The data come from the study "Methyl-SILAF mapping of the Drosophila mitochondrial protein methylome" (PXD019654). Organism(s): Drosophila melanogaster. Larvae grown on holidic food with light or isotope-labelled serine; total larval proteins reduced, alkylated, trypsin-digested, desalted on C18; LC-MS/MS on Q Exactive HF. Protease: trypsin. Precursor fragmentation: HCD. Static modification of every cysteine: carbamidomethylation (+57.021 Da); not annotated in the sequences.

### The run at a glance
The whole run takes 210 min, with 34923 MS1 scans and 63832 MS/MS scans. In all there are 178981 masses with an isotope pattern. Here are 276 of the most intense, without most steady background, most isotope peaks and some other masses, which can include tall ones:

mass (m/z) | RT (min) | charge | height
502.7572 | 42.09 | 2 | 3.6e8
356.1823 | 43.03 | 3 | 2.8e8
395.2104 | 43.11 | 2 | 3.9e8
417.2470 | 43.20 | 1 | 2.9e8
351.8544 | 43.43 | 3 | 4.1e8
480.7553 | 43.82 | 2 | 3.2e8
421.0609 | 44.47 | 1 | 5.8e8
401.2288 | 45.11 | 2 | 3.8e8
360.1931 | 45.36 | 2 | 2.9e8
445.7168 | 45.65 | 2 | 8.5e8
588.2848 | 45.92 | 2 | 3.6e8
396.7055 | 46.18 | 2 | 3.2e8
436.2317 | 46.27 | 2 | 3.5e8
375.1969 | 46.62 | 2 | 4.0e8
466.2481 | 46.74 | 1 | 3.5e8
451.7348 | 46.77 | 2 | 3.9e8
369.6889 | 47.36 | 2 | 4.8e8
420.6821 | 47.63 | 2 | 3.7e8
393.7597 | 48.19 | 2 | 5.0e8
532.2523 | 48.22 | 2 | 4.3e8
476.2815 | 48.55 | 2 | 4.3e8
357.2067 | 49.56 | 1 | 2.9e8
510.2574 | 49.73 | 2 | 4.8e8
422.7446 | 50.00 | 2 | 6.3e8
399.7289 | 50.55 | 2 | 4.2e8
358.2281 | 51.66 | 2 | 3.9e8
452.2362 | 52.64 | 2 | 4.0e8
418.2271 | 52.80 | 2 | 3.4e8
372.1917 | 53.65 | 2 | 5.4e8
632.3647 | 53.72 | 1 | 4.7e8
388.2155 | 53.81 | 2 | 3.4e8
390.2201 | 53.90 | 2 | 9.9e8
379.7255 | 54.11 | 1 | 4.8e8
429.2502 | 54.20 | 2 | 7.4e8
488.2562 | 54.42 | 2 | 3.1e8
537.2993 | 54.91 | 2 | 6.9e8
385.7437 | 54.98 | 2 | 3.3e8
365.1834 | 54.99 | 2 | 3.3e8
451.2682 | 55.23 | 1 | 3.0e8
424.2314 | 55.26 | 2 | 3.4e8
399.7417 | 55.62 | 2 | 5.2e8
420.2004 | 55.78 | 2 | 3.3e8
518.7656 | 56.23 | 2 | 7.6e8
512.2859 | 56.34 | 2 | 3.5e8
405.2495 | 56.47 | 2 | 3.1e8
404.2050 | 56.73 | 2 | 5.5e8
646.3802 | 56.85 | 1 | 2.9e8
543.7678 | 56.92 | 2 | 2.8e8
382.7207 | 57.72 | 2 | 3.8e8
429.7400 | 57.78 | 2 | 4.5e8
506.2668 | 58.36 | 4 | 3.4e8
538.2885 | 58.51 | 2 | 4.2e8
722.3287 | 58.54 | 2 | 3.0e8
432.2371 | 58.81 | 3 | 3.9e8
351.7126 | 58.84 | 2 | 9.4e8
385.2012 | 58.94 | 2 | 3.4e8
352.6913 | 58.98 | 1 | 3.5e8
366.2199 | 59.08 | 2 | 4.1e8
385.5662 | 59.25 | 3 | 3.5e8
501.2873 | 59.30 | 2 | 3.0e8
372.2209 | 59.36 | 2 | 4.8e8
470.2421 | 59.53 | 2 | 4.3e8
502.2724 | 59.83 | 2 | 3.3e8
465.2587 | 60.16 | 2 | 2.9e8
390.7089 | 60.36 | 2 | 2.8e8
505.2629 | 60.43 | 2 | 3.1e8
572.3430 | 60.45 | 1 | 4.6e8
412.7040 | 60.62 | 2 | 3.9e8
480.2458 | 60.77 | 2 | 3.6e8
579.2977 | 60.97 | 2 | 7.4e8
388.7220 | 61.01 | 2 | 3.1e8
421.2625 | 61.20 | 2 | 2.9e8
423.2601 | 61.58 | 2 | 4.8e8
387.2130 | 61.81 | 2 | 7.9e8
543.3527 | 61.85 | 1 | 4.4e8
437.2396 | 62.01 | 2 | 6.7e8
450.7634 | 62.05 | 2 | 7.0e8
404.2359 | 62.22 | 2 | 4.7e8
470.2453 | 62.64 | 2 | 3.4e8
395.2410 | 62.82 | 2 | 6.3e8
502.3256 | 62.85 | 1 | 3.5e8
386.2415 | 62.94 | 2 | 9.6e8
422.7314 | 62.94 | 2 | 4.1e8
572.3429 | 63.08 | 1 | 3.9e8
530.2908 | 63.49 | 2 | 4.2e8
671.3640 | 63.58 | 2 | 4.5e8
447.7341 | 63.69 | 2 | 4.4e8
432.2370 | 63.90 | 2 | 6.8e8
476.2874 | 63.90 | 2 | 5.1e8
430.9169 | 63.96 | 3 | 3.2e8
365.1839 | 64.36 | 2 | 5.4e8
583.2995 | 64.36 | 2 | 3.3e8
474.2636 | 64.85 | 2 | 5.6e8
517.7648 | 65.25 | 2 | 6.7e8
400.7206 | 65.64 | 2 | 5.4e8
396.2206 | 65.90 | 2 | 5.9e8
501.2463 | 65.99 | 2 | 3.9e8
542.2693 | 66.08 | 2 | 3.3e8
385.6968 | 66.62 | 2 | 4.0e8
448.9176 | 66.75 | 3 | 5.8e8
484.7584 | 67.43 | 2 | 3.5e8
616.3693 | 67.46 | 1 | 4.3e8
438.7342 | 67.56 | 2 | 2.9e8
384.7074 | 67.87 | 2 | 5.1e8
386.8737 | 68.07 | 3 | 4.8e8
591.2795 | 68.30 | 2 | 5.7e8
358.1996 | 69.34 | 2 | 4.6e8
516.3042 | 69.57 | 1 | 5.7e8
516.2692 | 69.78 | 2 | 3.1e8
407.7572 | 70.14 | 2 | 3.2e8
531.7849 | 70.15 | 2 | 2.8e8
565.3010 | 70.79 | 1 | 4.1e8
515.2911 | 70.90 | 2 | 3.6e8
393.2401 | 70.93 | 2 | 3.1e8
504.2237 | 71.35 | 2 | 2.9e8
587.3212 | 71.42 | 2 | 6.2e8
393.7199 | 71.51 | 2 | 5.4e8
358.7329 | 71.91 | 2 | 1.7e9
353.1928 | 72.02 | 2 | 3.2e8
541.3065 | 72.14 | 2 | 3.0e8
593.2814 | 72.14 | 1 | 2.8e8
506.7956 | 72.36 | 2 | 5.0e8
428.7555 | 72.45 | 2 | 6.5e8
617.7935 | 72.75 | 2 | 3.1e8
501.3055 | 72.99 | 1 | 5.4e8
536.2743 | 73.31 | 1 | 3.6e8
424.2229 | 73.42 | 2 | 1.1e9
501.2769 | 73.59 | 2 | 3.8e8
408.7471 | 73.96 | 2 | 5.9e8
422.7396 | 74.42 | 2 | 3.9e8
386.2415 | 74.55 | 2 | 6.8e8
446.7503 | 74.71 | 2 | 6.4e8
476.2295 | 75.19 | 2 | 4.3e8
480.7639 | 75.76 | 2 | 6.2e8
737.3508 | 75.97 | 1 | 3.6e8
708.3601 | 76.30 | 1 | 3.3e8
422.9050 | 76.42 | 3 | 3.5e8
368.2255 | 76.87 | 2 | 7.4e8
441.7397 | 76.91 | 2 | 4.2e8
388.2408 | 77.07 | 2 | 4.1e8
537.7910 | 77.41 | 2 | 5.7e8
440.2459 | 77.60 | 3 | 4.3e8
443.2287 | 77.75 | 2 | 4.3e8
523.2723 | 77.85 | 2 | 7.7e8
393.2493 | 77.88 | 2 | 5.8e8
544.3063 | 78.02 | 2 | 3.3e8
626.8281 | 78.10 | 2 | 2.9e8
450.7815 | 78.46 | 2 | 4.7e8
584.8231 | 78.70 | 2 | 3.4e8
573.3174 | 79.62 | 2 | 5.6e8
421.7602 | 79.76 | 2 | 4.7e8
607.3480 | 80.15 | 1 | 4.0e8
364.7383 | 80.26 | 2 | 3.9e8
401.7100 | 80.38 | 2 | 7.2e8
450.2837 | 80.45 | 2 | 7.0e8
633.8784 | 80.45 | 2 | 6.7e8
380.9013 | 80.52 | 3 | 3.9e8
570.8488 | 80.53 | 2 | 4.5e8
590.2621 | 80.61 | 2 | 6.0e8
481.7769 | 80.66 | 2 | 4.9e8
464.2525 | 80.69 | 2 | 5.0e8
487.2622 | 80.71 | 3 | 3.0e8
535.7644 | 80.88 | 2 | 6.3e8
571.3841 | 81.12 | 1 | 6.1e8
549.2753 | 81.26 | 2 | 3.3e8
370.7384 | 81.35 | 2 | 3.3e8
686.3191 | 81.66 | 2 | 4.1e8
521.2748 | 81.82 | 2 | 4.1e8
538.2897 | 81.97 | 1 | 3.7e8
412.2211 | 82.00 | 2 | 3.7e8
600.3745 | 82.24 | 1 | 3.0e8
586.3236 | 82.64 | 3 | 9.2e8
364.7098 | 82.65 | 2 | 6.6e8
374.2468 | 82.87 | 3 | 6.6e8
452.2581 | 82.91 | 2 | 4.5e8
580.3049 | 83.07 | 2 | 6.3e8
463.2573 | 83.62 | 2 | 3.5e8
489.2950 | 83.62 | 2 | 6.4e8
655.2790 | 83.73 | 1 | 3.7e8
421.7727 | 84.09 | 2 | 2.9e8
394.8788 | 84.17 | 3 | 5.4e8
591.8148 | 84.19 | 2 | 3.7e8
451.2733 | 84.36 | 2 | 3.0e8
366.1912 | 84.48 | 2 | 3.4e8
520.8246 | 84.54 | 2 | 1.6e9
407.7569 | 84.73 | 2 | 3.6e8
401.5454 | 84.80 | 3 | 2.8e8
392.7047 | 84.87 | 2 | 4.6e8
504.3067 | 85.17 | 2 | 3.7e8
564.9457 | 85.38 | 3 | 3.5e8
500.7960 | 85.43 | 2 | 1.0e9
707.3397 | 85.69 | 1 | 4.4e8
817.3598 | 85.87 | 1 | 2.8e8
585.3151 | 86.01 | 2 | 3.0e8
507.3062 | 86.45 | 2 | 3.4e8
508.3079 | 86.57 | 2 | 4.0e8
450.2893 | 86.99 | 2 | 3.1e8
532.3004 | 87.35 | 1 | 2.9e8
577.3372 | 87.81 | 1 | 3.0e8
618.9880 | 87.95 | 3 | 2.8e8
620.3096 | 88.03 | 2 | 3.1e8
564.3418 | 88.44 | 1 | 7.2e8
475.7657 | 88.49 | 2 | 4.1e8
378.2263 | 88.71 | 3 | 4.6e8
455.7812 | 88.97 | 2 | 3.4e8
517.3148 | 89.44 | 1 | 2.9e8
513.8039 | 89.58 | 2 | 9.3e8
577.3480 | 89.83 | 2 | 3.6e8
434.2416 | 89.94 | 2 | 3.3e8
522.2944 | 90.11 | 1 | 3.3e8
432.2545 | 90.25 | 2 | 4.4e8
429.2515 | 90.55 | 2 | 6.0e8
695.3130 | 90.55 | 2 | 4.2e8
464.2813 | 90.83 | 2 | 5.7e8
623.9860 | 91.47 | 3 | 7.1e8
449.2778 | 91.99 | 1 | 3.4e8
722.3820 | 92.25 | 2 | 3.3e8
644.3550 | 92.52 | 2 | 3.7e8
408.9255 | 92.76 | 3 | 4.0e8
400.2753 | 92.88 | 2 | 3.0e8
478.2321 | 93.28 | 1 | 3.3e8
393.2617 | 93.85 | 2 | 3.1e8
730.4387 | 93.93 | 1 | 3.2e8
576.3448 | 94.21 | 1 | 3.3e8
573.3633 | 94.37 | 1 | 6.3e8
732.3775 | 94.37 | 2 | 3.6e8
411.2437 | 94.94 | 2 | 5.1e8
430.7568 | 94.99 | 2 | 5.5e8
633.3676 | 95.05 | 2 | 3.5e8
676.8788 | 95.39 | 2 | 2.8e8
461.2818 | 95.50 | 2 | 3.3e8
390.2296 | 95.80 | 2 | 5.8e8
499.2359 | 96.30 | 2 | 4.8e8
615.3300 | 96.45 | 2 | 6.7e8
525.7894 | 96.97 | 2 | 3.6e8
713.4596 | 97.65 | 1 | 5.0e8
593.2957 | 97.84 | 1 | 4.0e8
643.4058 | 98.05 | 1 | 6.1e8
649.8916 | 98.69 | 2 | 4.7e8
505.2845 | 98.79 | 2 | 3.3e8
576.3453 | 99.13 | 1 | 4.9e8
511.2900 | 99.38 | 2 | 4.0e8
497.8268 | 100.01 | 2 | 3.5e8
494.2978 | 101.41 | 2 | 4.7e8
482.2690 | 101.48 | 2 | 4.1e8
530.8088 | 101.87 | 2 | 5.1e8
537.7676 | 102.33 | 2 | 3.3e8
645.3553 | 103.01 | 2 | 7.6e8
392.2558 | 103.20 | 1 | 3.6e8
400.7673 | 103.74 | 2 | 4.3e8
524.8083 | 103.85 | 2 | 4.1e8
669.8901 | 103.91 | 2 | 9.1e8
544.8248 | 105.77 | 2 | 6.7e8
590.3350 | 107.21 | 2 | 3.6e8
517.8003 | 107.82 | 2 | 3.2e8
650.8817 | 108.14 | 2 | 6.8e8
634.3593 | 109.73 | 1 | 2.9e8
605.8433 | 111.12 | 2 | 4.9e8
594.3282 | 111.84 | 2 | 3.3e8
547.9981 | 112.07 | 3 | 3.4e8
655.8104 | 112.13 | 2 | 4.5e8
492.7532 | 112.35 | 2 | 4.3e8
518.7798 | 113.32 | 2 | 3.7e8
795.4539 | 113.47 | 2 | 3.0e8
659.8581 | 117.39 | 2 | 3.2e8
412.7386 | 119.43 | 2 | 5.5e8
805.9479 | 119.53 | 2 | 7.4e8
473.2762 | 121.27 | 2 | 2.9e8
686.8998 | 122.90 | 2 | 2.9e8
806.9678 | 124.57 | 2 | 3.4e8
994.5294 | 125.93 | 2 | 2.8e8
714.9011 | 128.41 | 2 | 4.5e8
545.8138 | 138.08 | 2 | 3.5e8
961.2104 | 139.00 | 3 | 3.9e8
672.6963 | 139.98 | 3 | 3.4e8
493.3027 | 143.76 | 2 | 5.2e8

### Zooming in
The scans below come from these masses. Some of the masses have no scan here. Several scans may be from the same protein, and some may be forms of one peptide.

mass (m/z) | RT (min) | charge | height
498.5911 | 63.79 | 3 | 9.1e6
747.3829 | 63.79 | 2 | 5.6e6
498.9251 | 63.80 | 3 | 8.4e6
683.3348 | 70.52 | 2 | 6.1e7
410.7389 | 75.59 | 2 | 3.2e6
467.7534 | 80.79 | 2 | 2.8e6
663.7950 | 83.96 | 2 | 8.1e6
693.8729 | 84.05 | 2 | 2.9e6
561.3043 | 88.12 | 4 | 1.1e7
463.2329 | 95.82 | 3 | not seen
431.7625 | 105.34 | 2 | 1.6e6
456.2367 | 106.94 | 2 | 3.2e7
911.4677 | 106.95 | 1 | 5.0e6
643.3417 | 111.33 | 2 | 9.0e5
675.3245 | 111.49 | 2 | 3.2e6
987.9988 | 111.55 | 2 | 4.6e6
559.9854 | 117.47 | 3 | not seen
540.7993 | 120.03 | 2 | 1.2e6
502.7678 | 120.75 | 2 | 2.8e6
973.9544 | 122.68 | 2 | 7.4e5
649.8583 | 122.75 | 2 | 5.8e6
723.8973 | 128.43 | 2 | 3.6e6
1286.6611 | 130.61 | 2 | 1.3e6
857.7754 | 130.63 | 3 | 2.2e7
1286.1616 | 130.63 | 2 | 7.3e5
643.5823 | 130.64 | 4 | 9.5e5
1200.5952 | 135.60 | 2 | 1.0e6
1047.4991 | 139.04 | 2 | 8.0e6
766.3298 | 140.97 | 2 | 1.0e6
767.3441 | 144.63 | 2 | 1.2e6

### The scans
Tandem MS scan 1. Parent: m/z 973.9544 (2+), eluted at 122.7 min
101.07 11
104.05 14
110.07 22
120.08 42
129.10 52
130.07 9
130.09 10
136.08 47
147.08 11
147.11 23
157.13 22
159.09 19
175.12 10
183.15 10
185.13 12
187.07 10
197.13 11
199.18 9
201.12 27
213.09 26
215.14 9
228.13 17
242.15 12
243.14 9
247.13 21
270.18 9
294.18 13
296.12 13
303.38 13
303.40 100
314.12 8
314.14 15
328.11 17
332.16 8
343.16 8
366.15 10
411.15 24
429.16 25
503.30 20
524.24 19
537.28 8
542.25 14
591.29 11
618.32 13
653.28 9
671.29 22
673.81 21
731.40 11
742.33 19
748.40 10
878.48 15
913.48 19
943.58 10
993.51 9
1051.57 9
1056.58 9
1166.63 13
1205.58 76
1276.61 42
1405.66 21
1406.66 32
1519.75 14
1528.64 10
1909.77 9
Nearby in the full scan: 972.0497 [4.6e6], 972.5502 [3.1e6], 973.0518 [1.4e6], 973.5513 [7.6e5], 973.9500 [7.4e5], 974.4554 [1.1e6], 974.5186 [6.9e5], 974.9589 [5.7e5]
Call: DPDTLEAPDDFIDTINR, 99%
Protein: Probable cytochrome P450 12a4, mitochondrial (Cyp12a4, Q9VE00)
Matched peaks: 120.08 is Imm-F; 175.12 is y1; 213.09 is b2; 296.12 is int. PDT-18; 314.14 is int. PDT; 328.11 is b3; 411.15 is b4-18; 429.16 is b4; 503.30 is y4; 524.24 is b5-18; 542.25 is b5; 618.32 is y5; 653.28 is b6-18; 671.29 is b6; 731.40 is y6; 742.33 is b7; 878.48 is y7; 993.51 is y8; 1205.58 is y10; 1276.61 is y11; 1405.66 is y12; 1406.66 is y12 isotope

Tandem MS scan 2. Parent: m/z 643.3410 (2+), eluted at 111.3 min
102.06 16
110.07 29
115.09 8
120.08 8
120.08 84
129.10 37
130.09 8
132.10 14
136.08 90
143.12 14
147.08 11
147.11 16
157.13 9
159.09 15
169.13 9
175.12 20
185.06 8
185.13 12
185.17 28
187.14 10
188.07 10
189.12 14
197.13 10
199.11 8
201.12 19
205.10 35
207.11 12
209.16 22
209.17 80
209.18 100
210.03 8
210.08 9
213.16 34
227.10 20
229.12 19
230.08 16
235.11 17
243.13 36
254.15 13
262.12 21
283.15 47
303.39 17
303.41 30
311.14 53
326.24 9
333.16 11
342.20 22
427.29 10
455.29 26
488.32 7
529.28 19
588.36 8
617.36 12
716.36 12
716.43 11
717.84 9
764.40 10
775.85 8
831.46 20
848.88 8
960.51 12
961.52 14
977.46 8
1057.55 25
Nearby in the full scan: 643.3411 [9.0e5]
Call: VEPEDVESLLR, 90%
Protein: Hydroxylysine kinase (Hykk, Q9VJ68)
Matched peaks: 102.06 is Imm-E; 175.12 is y1; 201.12 is a2; 229.12 is b2; 488.32 is y4; 529.28 is y9^2+; 617.36 is y5; 716.43 is y6; 831.46 is y7; 960.51 is y8; 961.52 is y8 isotope; 1057.55 is y9

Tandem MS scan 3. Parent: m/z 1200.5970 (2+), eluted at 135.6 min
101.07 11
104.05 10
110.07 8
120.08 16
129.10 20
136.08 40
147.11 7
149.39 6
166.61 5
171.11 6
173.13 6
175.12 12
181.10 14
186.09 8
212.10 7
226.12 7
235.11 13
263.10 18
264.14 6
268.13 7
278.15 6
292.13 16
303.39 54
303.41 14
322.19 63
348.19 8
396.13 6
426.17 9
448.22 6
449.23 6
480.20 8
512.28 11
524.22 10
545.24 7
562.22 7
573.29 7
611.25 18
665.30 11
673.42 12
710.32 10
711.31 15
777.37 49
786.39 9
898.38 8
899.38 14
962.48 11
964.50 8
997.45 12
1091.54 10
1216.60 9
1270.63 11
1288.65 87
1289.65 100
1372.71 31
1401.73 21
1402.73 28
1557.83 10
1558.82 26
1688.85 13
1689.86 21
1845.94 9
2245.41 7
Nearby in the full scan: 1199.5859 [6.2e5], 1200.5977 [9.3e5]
Call: DFYQGVMGVIPTQGKPWGDFR with an M+2 precursor, 99%
Protein: Probable cytochrome P450 12a4, mitochondrial (Cyp12a4, Q9VE00)
Matched peaks: 101.07 is Imm-Q; 104.05 is Imm-M; 120.08 is Imm-F; 136.08 is Imm-Y; 175.12 is y1; 186.09 is int. QG; 235.11 is a2; 263.10 is b2; 264.14 is int. YQ-28; 292.13 is int. YQ; 322.19 is y2; 426.17 is b3; 448.22 is int. YQGV; 512.28 is int. PTQGK; 611.25 is b5; 710.32 is b6; 711.31 is b6 isotope; 777.37 is y6; 898.38 is b8; 899.38 is b8 isotope; 962.48 is y8; 997.45 is b9; 1270.63 is y11-18; 1288.65 is y11; 1289.65 is y11 isotope; 1401.73 is y12; 1402.73 is y12 isotope; 1557.83 is y14; 1558.82 is y14 isotope; 1688.85 is y15; 1689.86 is y15 isotope

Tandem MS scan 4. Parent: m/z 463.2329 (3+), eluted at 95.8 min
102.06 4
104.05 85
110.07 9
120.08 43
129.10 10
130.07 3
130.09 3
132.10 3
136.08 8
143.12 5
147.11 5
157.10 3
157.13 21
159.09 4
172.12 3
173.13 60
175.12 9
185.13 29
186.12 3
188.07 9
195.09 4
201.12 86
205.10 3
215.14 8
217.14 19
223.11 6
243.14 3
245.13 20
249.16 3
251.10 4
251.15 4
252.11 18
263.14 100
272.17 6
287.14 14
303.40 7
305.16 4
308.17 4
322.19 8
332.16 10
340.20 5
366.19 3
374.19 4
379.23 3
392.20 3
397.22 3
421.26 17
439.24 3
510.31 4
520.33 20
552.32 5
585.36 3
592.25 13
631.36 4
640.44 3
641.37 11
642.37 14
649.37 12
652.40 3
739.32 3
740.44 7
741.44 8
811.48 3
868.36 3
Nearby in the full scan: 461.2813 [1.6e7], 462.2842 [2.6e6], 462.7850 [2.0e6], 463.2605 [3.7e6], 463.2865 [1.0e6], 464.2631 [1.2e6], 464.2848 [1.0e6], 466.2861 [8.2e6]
Call: HNPQDFEVVFR, 99%
Protein: Probable cytochrome P450 12a4, mitochondrial (Cyp12a4, Q9VE00)
Matched peaks: 102.06 is Imm-E; 110.07 is Imm-H; 120.08 is Imm-F; 175.12 is y1; 252.11 is b2; 305.16 is y2-17; 322.19 is y2; 421.26 is y3; 520.33 is y4; 592.25 is b5; 631.36 is y5-18; 649.37 is y5; 739.32 is b6; 868.36 is b7

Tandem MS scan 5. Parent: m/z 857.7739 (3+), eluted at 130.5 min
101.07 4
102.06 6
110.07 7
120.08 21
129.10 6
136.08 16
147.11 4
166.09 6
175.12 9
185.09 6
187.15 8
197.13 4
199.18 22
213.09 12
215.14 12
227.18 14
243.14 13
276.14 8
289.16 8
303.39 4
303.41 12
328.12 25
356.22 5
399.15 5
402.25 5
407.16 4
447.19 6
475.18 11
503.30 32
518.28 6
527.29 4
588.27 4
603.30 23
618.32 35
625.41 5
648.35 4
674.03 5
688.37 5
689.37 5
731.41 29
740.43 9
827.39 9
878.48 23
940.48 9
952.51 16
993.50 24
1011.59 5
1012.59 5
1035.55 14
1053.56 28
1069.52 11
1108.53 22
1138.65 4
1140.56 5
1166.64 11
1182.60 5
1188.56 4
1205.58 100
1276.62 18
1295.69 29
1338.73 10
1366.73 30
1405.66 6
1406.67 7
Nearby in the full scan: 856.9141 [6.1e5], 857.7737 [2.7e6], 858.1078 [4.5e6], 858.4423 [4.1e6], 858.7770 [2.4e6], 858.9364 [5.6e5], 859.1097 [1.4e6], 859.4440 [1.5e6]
Compared with scan 1, the neutral mass is about 624.41 Da heavier. Shared peaks include scan 1's y4, y5, y6, y7, y8, y10, y11 and y12. Moved by the same mass: scan 1's b3 to 952.51 (b8 here), b4 to 1053.56 (b9 here), b5 to 1166.64 (b10 here), b6 to 1295.69 (b11 here), b7 to 1366.73 (b12 here).
Call: ILELRDPDTLEAPDDFIDTINR, 99%
Protein: Probable cytochrome P450 12a4, mitochondrial (Cyp12a4, Q9VE00)
Matched peaks: 102.06 is Imm-E; 120.08 is Imm-F; 175.12 is y1; 185.09 is int. DP-28; 187.15 is int. TL-28; 197.13 is int. TL-18; 199.18 is a2; 213.09 is int. DP; 215.14 is int. TL; 227.18 is b2; 243.14 is int. LE; 289.16 is y2; 328.12 is int. DPD; 356.22 is b3; 399.15 is int. APDD; 402.25 is y3; 475.18 is int. PDDF; 503.30 is y4; 518.28 is b9-18^2+; 527.29 is b9^2+; 588.27 is int. PDDFI; 603.30 is y10^2+; 618.32 is y5; 625.41 is b5; 648.35 is b11^2+; 731.41 is y6; 740.43 is b6; 878.48 is y7; 952.51 is b8; 993.50 is y8; 1035.55 is b9-18; 1053.56 is b9; 1108.53 is y9; 1138.65 is a10; 1166.64 is b10; 1188.56 is y10-17; 1205.58 is y10; 1276.62 is y11; 1295.69 is b11; 1338.73 is a12; 1366.73 is b12; 1405.66 is y12; 1406.67 is y12 isotope

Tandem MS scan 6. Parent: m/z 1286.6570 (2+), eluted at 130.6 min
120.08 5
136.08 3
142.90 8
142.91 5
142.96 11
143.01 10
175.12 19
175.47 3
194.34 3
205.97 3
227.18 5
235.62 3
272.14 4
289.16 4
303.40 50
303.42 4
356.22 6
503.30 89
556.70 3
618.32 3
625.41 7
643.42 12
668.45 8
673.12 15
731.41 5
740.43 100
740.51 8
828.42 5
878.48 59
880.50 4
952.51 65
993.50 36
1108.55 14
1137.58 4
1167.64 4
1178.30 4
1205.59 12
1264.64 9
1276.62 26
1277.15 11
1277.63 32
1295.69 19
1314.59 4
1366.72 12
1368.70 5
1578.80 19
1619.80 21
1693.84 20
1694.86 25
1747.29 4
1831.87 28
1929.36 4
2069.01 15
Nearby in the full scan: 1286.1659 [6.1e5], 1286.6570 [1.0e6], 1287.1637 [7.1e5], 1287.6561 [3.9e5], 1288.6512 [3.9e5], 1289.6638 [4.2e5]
Call: ILELRDPDTLEAPDDFIDTINR with an M+1 precursor, 99%
Protein: Probable cytochrome P450 12a4, mitochondrial (Cyp12a4, Q9VE00)
Matched peaks: 120.08 is Imm-F; 175.12 is y1; 227.18 is b2; 272.14 is y2-17; 289.16 is y2; 356.22 is b3; 503.30 is y4; 618.32 is y5; 625.41 is b5; 731.41 is y6; 740.43 is b6; 878.48 is y7; 952.51 is b8; 993.50 is y8; 1108.55 is y19^2+; 1205.59 is y10; 1276.62 is y11; 1277.15 is parent-18^2+; 1277.63 is parent-17^2+; 1295.69 is b11; 1366.72 is b12; 1578.80 is b14; 1619.80 is y14; 1693.84 is b15; 1694.86 is b15 isotope; 1831.87 is y16; 2069.01 is b18

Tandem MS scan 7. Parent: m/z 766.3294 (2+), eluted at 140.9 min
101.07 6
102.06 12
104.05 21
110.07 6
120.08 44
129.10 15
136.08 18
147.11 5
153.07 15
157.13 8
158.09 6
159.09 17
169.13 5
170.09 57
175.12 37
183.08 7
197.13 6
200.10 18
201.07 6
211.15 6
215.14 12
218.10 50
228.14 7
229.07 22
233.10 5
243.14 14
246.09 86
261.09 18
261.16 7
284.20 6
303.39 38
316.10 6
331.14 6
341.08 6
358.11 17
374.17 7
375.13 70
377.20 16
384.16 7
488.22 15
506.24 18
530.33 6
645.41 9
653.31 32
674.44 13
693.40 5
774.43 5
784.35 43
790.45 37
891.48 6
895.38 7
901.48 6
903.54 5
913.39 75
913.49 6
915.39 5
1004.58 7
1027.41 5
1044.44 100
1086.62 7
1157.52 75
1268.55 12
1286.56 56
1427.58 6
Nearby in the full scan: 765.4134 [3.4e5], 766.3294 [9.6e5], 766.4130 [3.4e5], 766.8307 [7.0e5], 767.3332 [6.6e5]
Call: NMELMEMFEAMR, 99%
Protein: Probable cytochrome P450 12a4, mitochondrial (Cyp12a4, Q9VE00)
Matched peaks: 102.06 is Imm-E; 104.05 is Imm-M; 120.08 is Imm-F; 158.09 is y1-17; 175.12 is y1; 215.14 is int. EL-28; 218.10 is a2; 229.07 is b2-17; 233.10 is int. ME-28; 243.14 is int. EL; 246.09 is b2; 261.09 is int. ME; 358.11 is b3-17; 374.17 is int. MEL; 375.13 is b3; 377.20 is y3; 488.22 is b4; 506.24 is y4; 653.31 is y5; 784.35 is y6; 895.38 is y7-18; 913.39 is y7; 1027.41 is y8-17; 1044.44 is y8; 1157.52 is y9; 1268.55 is y10-18; 1286.56 is y10

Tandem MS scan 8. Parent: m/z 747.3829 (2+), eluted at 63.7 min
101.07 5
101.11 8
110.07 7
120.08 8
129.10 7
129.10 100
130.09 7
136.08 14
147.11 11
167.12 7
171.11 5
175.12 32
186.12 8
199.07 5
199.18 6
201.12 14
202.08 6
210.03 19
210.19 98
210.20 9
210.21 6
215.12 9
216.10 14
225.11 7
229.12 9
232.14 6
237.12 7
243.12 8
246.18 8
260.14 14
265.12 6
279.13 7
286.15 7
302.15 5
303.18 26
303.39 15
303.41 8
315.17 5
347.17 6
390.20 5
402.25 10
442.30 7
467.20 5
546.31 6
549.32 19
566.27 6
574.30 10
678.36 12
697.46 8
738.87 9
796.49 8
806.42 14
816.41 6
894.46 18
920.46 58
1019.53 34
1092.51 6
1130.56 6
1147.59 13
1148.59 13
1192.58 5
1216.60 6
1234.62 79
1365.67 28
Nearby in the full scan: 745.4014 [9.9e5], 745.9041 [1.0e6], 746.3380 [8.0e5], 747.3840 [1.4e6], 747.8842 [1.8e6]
Call: KMSQVNQEFVQR, 99%
Protein: Probable cytochrome P450 12a4, mitochondrial (Cyp12a4, Q9VE00)
Matched peaks: 101.07 is Imm-Q; 101.11 is a1; 120.08 is Imm-F; 175.12 is y1; 216.10 is int. SQ; 243.12 is b2-17; 260.14 is b2; 286.15 is y2-17; 303.18 is y2; 315.17 is int. SQV; 347.17 is b3; 402.25 is y3; 546.31 is a5; 549.32 is y4; 574.30 is b5; 678.36 is y5; 738.87 is parent-17^2+; 806.42 is y6; 816.41 is b7; 920.46 is y7; 1019.53 is y8; 1092.51 is b9; 1130.56 is y9-17; 1147.59 is y9; 1148.59 is y9 isotope; 1216.60 is y10-18; 1234.62 is y10; 1365.67 is y11

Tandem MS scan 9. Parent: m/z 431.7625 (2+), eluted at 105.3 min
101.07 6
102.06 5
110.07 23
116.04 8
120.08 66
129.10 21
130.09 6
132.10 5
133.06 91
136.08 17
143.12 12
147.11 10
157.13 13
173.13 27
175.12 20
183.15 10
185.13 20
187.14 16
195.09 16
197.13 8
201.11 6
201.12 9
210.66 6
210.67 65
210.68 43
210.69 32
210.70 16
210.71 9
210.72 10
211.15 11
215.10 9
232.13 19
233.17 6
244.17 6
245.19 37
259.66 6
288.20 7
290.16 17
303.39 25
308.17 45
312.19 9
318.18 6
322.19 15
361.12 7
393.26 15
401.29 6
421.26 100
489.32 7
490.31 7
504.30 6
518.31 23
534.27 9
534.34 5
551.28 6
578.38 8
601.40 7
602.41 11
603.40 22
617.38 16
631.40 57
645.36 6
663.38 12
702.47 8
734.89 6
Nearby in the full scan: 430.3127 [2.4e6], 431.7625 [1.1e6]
Call: HGLIPLVN, 99%
Protein: Glutamyl-tRNA(Gln) amidotransferase subunit A, mitochondrial (GatA, Q9VE09)
Matched peaks: 110.07 is Imm-H; 116.04 is y1-17; 133.06 is y1; 195.09 is b2; 215.10 is y2-17; 232.13 is y2; 259.66 is b5^2+; 290.16 is b3-18; 308.17 is b3; 393.26 is a4; 421.26 is b4; 518.31 is b5; 603.40 is a6; 631.40 is b6

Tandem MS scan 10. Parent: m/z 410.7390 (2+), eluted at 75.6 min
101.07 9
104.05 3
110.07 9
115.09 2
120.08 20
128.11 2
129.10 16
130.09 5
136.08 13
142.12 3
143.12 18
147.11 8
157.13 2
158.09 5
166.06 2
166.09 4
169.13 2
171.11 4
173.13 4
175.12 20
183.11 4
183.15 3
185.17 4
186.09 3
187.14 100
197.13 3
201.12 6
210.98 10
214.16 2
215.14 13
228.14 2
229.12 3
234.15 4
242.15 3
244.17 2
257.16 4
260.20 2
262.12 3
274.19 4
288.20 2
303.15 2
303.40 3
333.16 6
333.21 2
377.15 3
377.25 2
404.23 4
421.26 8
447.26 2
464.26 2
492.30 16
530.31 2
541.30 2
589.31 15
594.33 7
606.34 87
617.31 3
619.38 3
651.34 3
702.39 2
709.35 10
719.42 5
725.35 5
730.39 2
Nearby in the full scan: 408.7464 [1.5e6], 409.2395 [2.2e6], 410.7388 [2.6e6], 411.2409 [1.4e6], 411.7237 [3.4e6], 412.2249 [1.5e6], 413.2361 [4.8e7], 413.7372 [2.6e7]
Call: TLNAFVR, 99%
Protein: Glutamyl-tRNA(Gln) amidotransferase subunit A, mitochondrial (GatA, Q9VE09)
Matched peaks: 120.08 is Imm-F; 158.09 is y1-17; 175.12 is y1; 186.09 is int. NA; 187.14 is a2; 197.13 is b2-18; 215.14 is b2; 228.14 is int. LN; 257.16 is y2-17; 274.19 is y2; 333.16 is int. NAF; 404.23 is y3-17; 421.26 is y3; 492.30 is y4; 589.31 is y5-17; 606.34 is y5; 702.39 is y6-17; 719.42 is y6

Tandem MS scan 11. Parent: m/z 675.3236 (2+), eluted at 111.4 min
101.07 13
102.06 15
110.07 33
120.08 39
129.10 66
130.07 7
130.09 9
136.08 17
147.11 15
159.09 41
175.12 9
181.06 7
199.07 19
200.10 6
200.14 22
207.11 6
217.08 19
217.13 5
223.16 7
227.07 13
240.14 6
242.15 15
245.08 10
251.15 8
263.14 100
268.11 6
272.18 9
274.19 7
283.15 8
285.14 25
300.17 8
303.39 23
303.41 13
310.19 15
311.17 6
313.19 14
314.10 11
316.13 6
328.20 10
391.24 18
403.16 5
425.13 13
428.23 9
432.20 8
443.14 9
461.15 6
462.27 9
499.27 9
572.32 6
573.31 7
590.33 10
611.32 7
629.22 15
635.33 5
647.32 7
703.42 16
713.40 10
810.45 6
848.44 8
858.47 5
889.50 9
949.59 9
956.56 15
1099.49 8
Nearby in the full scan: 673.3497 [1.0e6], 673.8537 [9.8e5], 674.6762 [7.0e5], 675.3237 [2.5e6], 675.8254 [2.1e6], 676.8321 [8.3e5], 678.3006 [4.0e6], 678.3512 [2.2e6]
Call: EDSEWLQAKPF, 99%
Protein: Probable cytochrome P450 12a4, mitochondrial (Cyp12a4, Q9VE00)
Matched peaks: 101.07 is Imm-Q; 102.06 is a1; 120.08 is Imm-F; 159.09 is Imm-W; 217.08 is a2; 227.07 is b2-18; 245.08 is b2; 263.14 is y2; 313.19 is int. LQA; 314.10 is b3-18; 328.20 is int. QAK; 391.24 is y3; 403.16 is int. SEW; 428.23 is int. WLQ; 443.14 is b4-18; 461.15 is b4; 462.27 is y4; 499.27 is int. WLQA; 573.31 is y5-17; 590.33 is y5; 629.22 is b5-18; 703.42 is y6; 889.50 is y7

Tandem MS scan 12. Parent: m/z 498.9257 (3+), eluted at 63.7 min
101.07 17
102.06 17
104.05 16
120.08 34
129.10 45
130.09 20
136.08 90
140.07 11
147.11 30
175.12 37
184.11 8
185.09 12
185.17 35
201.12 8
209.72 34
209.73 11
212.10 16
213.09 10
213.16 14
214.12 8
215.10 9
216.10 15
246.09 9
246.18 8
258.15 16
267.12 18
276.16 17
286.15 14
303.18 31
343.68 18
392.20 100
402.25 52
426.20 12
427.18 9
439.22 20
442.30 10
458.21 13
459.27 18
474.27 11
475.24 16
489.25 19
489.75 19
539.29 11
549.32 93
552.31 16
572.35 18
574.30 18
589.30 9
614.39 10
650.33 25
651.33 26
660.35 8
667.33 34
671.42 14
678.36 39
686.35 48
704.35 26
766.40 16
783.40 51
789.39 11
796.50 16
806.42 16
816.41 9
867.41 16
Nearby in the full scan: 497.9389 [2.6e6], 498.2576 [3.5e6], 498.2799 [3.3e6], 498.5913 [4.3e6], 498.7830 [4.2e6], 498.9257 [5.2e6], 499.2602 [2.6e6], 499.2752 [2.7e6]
Call: KMSQVNQEFVQR with an M+1 precursor, 99%
Protein: Probable cytochrome P450 12a4, mitochondrial (Cyp12a4, Q9VE00)
Matched peaks: 101.07 is Imm-Q; 102.06 is Imm-E; 104.05 is Imm-M; 120.08 is Imm-F; 175.12 is y1; 286.15 is y2-17; 303.18 is y2; 402.25 is y3; 458.21 is b4-17; 475.24 is b4; 549.32 is y4; 574.30 is b5; 660.35 is y5-18; 678.36 is y5; 789.39 is y6-17; 806.42 is y6; 816.41 is b7

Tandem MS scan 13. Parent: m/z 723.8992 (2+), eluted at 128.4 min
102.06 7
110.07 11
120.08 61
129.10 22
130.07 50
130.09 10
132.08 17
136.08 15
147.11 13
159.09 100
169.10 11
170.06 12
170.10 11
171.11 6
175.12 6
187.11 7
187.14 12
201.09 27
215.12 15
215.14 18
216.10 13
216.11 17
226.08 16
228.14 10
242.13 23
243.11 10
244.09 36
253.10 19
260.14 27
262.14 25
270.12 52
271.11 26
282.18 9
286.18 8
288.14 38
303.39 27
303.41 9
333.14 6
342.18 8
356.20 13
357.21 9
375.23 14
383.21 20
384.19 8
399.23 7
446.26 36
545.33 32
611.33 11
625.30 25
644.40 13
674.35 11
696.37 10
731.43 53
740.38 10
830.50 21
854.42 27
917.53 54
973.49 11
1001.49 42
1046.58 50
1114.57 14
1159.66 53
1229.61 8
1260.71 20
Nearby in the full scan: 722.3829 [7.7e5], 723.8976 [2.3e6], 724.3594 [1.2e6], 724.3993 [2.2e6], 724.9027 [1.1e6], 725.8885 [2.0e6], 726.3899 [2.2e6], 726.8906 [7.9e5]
Call: WTLESVSVVALDK, 99%
Protein: Probable cytochrome P450 12a4, mitochondrial (Cyp12a4, Q9VE00) (or a close relative)
Matched peaks: 102.06 is Imm-E; 129.10 is y1-18; 130.09 is y1-17; 147.11 is y1; 159.09 is Imm-W; 169.10 is int. SV-18; 171.11 is int. VA; 187.11 is int. SV; 187.14 is int. TL-28; 215.14 is int. TL; 260.14 is a2; 262.14 is y2; 270.12 is b2-18; 286.18 is int. VSV; 288.14 is b2; 357.21 is y3-18; 375.23 is y3; 383.21 is b3-18; 399.23 is int. VALD; 446.26 is y4; 545.33 is y5; 644.40 is y6; 731.43 is y7; 830.50 is y8; 917.53 is y9; 1046.58 is y10; 1159.66 is y11; 1260.71 is y12

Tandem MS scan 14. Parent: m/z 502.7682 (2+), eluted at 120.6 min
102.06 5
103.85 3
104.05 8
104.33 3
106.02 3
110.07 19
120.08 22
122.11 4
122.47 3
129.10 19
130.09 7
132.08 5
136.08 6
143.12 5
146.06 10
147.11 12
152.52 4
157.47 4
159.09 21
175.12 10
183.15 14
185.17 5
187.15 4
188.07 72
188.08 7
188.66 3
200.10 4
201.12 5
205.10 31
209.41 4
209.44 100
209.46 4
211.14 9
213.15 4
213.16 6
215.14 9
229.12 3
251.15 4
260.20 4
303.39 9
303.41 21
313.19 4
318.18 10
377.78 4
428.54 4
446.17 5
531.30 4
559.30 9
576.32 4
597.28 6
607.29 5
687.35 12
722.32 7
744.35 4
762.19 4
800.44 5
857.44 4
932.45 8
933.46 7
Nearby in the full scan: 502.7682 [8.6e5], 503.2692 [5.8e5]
Call: KLDMAQLW, 50%; or anything else, 50%
Protein: Large ribosomal subunit protein bL20m (mRpL20, Q9VU36), if the peptide is right
Matched peaks: 104.05 is Imm-M; 159.09 is Imm-W; 205.10 is y1; 318.18 is y2; 531.30 is a5; 559.30 is b5; 687.35 is b6; 800.44 is b7

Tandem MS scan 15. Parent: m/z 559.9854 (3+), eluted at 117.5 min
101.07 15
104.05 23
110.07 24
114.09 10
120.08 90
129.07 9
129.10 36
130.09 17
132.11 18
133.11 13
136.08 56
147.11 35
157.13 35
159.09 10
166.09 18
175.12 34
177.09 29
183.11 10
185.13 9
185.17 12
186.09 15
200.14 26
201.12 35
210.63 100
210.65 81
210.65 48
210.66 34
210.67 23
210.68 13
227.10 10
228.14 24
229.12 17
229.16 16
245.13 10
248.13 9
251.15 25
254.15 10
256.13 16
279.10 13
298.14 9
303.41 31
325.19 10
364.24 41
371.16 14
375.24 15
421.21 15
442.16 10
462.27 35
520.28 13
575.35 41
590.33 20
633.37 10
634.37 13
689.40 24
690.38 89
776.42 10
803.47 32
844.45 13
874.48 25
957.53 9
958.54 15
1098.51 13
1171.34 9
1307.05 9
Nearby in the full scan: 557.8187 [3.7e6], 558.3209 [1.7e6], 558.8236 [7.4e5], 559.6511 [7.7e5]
Call: LHLPEVGQIDLSTVR with an M+1 precursor, 99%
Protein: Glutamyl-tRNA(Gln) amidotransferase subunit A, mitochondrial (GatA, Q9VE09)
Matched peaks: 101.07 is Imm-Q; 110.07 is Imm-H; 175.12 is y1; 251.15 is b2; 364.24 is b3; 375.24 is y3; 462.27 is y4; 575.35 is y5; 590.33 is b5; 689.40 is b6; 690.38 is y6; 803.47 is y7; 874.48 is b8

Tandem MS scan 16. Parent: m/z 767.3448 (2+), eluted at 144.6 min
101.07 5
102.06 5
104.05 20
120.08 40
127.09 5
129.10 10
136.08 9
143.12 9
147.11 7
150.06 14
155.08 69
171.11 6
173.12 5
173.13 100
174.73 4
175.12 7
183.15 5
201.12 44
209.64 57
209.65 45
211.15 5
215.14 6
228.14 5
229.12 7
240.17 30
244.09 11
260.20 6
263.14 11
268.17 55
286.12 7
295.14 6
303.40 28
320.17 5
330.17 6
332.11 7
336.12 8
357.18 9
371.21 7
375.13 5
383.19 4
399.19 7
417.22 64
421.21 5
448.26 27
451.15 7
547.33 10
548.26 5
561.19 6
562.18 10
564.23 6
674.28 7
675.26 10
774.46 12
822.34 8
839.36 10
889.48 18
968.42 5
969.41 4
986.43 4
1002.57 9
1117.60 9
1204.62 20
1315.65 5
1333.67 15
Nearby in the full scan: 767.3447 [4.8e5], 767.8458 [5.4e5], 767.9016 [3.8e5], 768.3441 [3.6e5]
Call: QDYGDIFFMPGIM, 99%
Protein: Probable cytochrome P450 12a4, mitochondrial (Cyp12a4, Q9VE00)
Matched peaks: 101.07 is a1; 104.05 is Imm-M; 120.08 is Imm-F; 136.08 is Imm-Y; 150.06 is y1; 244.09 is b2; 263.14 is y2; 268.17 is int. PGI; 286.12 is int. MPG; 320.17 is y3; 336.12 is int. DYG; 417.22 is y4; 451.15 is int. DYGD; 548.26 is y5; 561.19 is b5-18; 562.18 is b5-17; 674.28 is b6-18; 675.26 is b6-17; 839.36 is b7; 968.42 is b8-18; 969.41 is b8-17; 986.43 is b8

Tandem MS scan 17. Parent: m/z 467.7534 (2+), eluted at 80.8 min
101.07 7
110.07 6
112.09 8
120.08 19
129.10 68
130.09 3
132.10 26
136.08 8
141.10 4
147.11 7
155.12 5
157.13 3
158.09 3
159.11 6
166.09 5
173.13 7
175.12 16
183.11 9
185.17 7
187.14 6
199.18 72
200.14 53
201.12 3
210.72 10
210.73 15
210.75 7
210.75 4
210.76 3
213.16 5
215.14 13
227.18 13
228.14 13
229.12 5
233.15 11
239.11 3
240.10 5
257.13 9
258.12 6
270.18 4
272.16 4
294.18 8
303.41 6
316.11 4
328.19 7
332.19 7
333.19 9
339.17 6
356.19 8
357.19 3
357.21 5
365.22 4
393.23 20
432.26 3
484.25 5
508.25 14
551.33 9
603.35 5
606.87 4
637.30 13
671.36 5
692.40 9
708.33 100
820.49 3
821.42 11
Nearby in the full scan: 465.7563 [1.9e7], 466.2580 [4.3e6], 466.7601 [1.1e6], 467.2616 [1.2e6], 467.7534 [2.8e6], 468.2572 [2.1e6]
Call: LIAEDFAR, 99%
Protein: Glutamyl-tRNA(Gln) amidotransferase subunit A, mitochondrial (GatA, Q9VE09)
Matched peaks: 112.09 is Imm-R-17; 120.08 is Imm-F; 158.09 is y1-17; 175.12 is y1; 199.18 is a2; 227.18 is b2; 316.11 is int. AED; 393.23 is y3; 508.25 is y4; 637.30 is y5; 708.33 is y6; 821.42 is y7

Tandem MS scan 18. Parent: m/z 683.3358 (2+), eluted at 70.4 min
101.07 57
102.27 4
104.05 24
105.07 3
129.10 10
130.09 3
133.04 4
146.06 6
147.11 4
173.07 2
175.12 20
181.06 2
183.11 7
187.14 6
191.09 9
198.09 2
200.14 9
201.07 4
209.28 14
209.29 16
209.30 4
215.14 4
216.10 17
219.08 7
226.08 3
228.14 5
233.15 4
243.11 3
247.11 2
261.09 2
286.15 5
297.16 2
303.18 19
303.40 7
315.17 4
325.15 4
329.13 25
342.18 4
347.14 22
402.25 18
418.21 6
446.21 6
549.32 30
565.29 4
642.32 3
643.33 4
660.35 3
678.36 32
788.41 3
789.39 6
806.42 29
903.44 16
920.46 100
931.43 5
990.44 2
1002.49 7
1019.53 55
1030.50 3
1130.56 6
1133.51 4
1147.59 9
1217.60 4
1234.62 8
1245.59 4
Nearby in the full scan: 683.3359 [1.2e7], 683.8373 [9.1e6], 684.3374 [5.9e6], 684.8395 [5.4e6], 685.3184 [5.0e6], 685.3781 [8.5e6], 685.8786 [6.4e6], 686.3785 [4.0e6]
Relative to scan 8, this peptide measures about 128.09 Da lighter. Shared peaks include scan 8's y3, y4, y5, y6, y7, y8, y9 and y10. Shifted by that mass: scan 8's b3 to 219.08 (b2 here), b5 to 446.21 (b4 here).
Call: MSQVNQEFVQR, 99%
Protein: Probable cytochrome P450 12a4, mitochondrial (Cyp12a4, Q9VE00)
Matched peaks: 101.07 is Imm-Q; 104.05 is Imm-M; 175.12 is y1; 191.09 is a2; 198.09 is int. SQ-18; 200.14 is int. QV-28; 201.07 is b2-18; 216.10 is int. SQ; 219.08 is b2; 228.14 is int. QV; 243.11 is int. NQ; 286.15 is y2-17; 297.16 is int. SQV-18; 303.18 is y2; 315.17 is int. SQV; 329.13 is b3-18; 342.18 is int. QVN; 347.14 is b3; 402.25 is y3; 418.21 is a4; 446.21 is b4; 549.32 is y4; 565.29 is y9-18^2+; 660.35 is y5-18; 678.36 is y5; 788.41 is y6-18; 789.39 is y6-17; 806.42 is y6; 903.44 is y7-17; 920.46 is y7; 1019.53 is y8; 1130.56 is y9-17; 1147.59 is y9; 1217.60 is y10-17; 1234.62 is y10

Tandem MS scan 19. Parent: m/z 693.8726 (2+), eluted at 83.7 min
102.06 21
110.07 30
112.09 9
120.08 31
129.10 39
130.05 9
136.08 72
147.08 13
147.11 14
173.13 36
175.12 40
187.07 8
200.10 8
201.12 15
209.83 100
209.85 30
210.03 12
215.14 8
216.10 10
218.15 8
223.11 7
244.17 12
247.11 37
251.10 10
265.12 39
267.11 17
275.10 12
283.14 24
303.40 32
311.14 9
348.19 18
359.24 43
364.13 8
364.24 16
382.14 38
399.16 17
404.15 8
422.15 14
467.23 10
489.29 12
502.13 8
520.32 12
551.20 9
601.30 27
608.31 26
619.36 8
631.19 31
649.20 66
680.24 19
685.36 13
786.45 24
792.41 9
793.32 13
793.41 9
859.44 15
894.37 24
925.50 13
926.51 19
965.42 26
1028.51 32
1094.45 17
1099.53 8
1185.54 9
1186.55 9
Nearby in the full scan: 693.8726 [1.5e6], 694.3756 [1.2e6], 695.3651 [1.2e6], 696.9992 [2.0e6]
Call: RVTEDALQDALR, 90%
Protein: Glutamyl-tRNA(Gln) amidotransferase subunit A, mitochondrial (GatA, Q9VE09)
Matched peaks: 102.06 is Imm-E; 112.09 is Imm-R-17; 175.12 is y1; 359.24 is y3; 601.30 is b5; 685.36 is parent-17^2+; 786.45 is y7; 1028.51 is b9; 1099.53 is b10

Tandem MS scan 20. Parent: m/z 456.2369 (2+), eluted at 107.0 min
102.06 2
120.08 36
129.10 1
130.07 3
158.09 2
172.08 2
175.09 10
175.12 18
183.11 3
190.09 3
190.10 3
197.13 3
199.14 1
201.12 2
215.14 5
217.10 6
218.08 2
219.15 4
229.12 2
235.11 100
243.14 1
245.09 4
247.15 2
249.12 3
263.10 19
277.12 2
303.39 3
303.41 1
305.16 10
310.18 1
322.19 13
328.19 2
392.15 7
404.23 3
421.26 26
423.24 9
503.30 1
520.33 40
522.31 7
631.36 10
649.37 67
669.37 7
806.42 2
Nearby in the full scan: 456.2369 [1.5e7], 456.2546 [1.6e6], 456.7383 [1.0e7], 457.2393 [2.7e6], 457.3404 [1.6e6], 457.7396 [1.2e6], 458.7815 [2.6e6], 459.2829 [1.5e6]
Relative to scan 4, the neutral mass is about 476.22 Da lighter. The peaks in common include that scan's y1, y2, y3, y4 and y5. Moved by the same mass: scan 4's b6 to 263.10 (b2 here), b7 to 392.15 (b3 here).
Call: DFEVVFR, 99%
Protein: Probable cytochrome P450 12a4, mitochondrial (Cyp12a4, Q9VE00) (or a close relative)
Matched peaks: 102.06 is Imm-E; 120.08 is Imm-F; 158.09 is y1-17; 175.12 is y1; 199.14 is int. VV; 201.12 is int. EV-28; 219.15 is int. VF-28; 229.12 is int. EV; 235.11 is a2; 245.09 is b2-18; 247.15 is int. VF; 249.12 is int. FE-28; 263.10 is b2; 277.12 is int. FE; 305.16 is y2-17; 310.18 is int. EVV-18; 322.19 is y2; 328.19 is int. EVV; 392.15 is b3; 404.23 is y3-17; 421.26 is y3; 503.30 is y4-17; 520.33 is y4; 631.36 is y5-18; 649.37 is y5

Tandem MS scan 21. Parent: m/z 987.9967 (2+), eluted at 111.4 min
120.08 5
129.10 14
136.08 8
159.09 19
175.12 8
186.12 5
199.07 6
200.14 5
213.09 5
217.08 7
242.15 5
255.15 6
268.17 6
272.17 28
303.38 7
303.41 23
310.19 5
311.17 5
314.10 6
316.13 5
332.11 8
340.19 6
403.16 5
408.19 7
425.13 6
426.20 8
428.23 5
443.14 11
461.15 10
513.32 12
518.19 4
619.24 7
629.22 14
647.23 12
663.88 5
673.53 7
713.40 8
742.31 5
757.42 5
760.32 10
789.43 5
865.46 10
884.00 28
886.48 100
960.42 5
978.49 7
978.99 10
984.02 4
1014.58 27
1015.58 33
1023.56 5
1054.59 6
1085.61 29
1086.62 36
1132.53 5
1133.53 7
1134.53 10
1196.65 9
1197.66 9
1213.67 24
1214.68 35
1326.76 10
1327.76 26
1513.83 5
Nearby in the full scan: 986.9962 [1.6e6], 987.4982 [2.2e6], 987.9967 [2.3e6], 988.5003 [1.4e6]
Call: EDSEWLQAKPFEQIPR with an M+2 precursor, 95%
Protein: Probable cytochrome P450 12a4, mitochondrial (Cyp12a4, Q9VE00)
Matched peaks: 120.08 is Imm-F; 159.09 is Imm-W; 175.12 is y1; 200.14 is int. AK; 217.08 is a2; 242.15 is int. LQ; 255.15 is y2-17; 272.17 is y2; 314.10 is b3-18; 316.13 is int. EW; 332.11 is b3; 403.16 is int. SEW; 428.23 is int. WLQ; 443.14 is b4-18; 461.15 is b4; 513.32 is y4; 518.19 is int. DSEW; 619.24 is a5; 629.22 is b5-18; 647.23 is b5; 663.88 is y11^2+; 742.31 is b6-18; 760.32 is b6; 789.43 is y6; 886.48 is y7; 978.49 is parent-17^2+; 978.99 is parent-17^2+ isotope; 1014.58 is y8; 1015.58 is y8 isotope; 1085.61 is y9; 1086.62 is y9 isotope; 1196.65 is y10-17; 1197.66 is y10-17 isotope; 1213.67 is y10; 1214.68 is y10 isotope; 1326.76 is y11; 1327.76 is y11 isotope

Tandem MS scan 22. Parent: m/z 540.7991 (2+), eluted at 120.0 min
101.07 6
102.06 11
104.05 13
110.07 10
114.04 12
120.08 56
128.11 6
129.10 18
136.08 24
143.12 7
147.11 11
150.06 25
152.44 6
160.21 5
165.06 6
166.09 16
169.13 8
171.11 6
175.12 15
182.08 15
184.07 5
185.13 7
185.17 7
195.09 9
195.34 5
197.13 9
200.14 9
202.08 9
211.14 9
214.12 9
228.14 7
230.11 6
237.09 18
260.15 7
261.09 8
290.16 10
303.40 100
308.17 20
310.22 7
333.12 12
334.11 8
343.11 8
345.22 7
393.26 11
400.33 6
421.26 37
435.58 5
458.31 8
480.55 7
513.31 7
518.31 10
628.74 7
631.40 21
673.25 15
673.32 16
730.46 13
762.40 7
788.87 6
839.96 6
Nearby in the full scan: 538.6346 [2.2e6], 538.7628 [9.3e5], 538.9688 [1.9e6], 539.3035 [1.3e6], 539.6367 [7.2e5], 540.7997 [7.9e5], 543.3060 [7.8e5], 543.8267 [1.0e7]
Against scan 9, this peptide measures about 218.07 Da heavier. Shared peaks include scan 9's b2, b3, b4, b5 and b6.
Call: HGLIPLVNSM, 99%
Protein: Glutamyl-tRNA(Gln) amidotransferase subunit A, mitochondrial (GatA, Q9VE09)
Matched peaks: 104.05 is Imm-M; 110.07 is Imm-H; 150.06 is y1; 195.09 is b2; 237.09 is y2; 290.16 is b3-18; 308.17 is b3; 333.12 is y3-18; 334.11 is y3-17; 393.26 is a4; 421.26 is b4; 518.31 is b5; 631.40 is b6; 730.46 is b7

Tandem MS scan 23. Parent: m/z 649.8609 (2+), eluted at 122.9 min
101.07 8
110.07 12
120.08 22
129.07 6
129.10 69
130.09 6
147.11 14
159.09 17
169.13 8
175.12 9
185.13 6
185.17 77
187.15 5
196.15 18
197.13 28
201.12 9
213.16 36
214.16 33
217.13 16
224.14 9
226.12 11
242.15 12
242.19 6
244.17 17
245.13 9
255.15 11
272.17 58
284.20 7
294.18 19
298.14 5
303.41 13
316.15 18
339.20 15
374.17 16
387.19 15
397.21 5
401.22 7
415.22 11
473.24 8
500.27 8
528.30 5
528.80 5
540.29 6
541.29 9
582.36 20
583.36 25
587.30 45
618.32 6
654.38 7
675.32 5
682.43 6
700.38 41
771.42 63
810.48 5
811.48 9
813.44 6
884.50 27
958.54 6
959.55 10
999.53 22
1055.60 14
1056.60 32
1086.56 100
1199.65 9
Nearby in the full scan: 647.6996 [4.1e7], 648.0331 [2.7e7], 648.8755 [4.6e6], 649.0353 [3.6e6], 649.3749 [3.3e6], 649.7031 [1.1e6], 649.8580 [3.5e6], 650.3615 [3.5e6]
Call: VLSDLAIWEPR, 99%
Protein: Large ribosomal subunit protein bL20m (mRpL20, Q9VU36)
Matched peaks: 159.09 is Imm-W; 175.12 is y1; 185.13 is int. LA; 185.17 is a2; 201.12 is int. LS; 213.16 is b2; 255.15 is y2-17; 272.17 is y2; 298.14 is int. LSD-18; 316.15 is int. LSD; 387.19 is int. SDLA; 397.21 is b4-18; 401.22 is y3; 415.22 is b4; 500.27 is y8^2+; 528.30 is b5; 587.30 is y4; 700.38 is y5; 771.42 is y6; 884.50 is y7; 999.53 is y8; 1086.56 is y9; 1199.65 is y10

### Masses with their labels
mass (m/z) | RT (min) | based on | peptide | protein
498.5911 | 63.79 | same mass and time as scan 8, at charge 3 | KMSQVNQEFVQR | Cyp12a4
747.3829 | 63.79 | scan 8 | KMSQVNQEFVQR | Cyp12a4
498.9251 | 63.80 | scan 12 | KMSQVNQEFVQR with an M+1 precursor | Cyp12a4
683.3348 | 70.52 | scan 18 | MSQVNQEFVQR | Cyp12a4
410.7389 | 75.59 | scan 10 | TLNAFVR | GatA
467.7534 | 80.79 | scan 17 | LIAEDFAR | GatA
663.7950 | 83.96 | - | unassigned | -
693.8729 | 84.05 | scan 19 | RVTEDALQDALR | GatA
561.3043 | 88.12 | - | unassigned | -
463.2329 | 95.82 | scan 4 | HNPQDFEVVFR | Cyp12a4
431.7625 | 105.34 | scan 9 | HGLIPLVN | GatA
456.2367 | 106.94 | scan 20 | DFEVVFR | Cyp12a4 (or a close relative)
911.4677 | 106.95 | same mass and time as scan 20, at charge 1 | DFEVVFR | Cyp12a4 (or a close relative)
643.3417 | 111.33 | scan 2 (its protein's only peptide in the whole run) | VEPEDVESLLR | Hykk (rests on one peptide)
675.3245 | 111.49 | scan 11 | EDSEWLQAKPF | Cyp12a4
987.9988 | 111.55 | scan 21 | EDSEWLQAKPFEQIPR with an M+2 precursor | Cyp12a4
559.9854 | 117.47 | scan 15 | LHLPEVGQIDLSTVR with an M+1 precursor | GatA
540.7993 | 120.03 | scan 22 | HGLIPLVNSM | GatA
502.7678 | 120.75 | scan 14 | KLDMAQLW (only a guess) | mRpL20, if the peptide is right
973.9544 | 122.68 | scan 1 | DPDTLEAPDDFIDTINR | Cyp12a4
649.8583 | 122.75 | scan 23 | VLSDLAIWEPR | mRpL20
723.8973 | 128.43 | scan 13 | WTLESVSVVALDK | Cyp12a4 (or a close relative)
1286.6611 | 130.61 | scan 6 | ILELRDPDTLEAPDDFIDTINR with an M+1 precursor | Cyp12a4
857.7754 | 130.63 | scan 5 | ILELRDPDTLEAPDDFIDTINR | Cyp12a4
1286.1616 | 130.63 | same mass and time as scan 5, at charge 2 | ILELRDPDTLEAPDDFIDTINR | Cyp12a4
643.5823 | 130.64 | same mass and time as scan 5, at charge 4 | ILELRDPDTLEAPDDFIDTINR | Cyp12a4
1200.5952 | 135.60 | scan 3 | DFYQGVMGVIPTQGKPWGDFR with an M+2 precursor | Cyp12a4
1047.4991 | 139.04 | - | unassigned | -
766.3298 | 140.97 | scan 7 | NMELMEMFEAMR | Cyp12a4
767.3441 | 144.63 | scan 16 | QDYGDIFFMPGIM | Cyp12a4

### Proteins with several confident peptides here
- Scans 1, 3, 4, 5, 6, 7, 8, 11, 12, 13, 16, 18, 20 and 21: 12 peptides of Probable cytochrome P450 12a4, mitochondrial (Cyp12a4, Q9VE00). These scans cover residues 37-52, 71-95, 104-114, 138-158 and 177-223 of its 536 residues. 2 of the peptides could also come from a close relative.
- Scans 9, 10, 15, 17, 19 and 22: 6 peptides of Glutamyl-tRNA(Gln) amidotransferase subunit A, mitochondrial (GatA, Q9VE09). These scans cover residues 25-36, 39-45, 207-216, 254-268 and 392-399 of its 508 residues.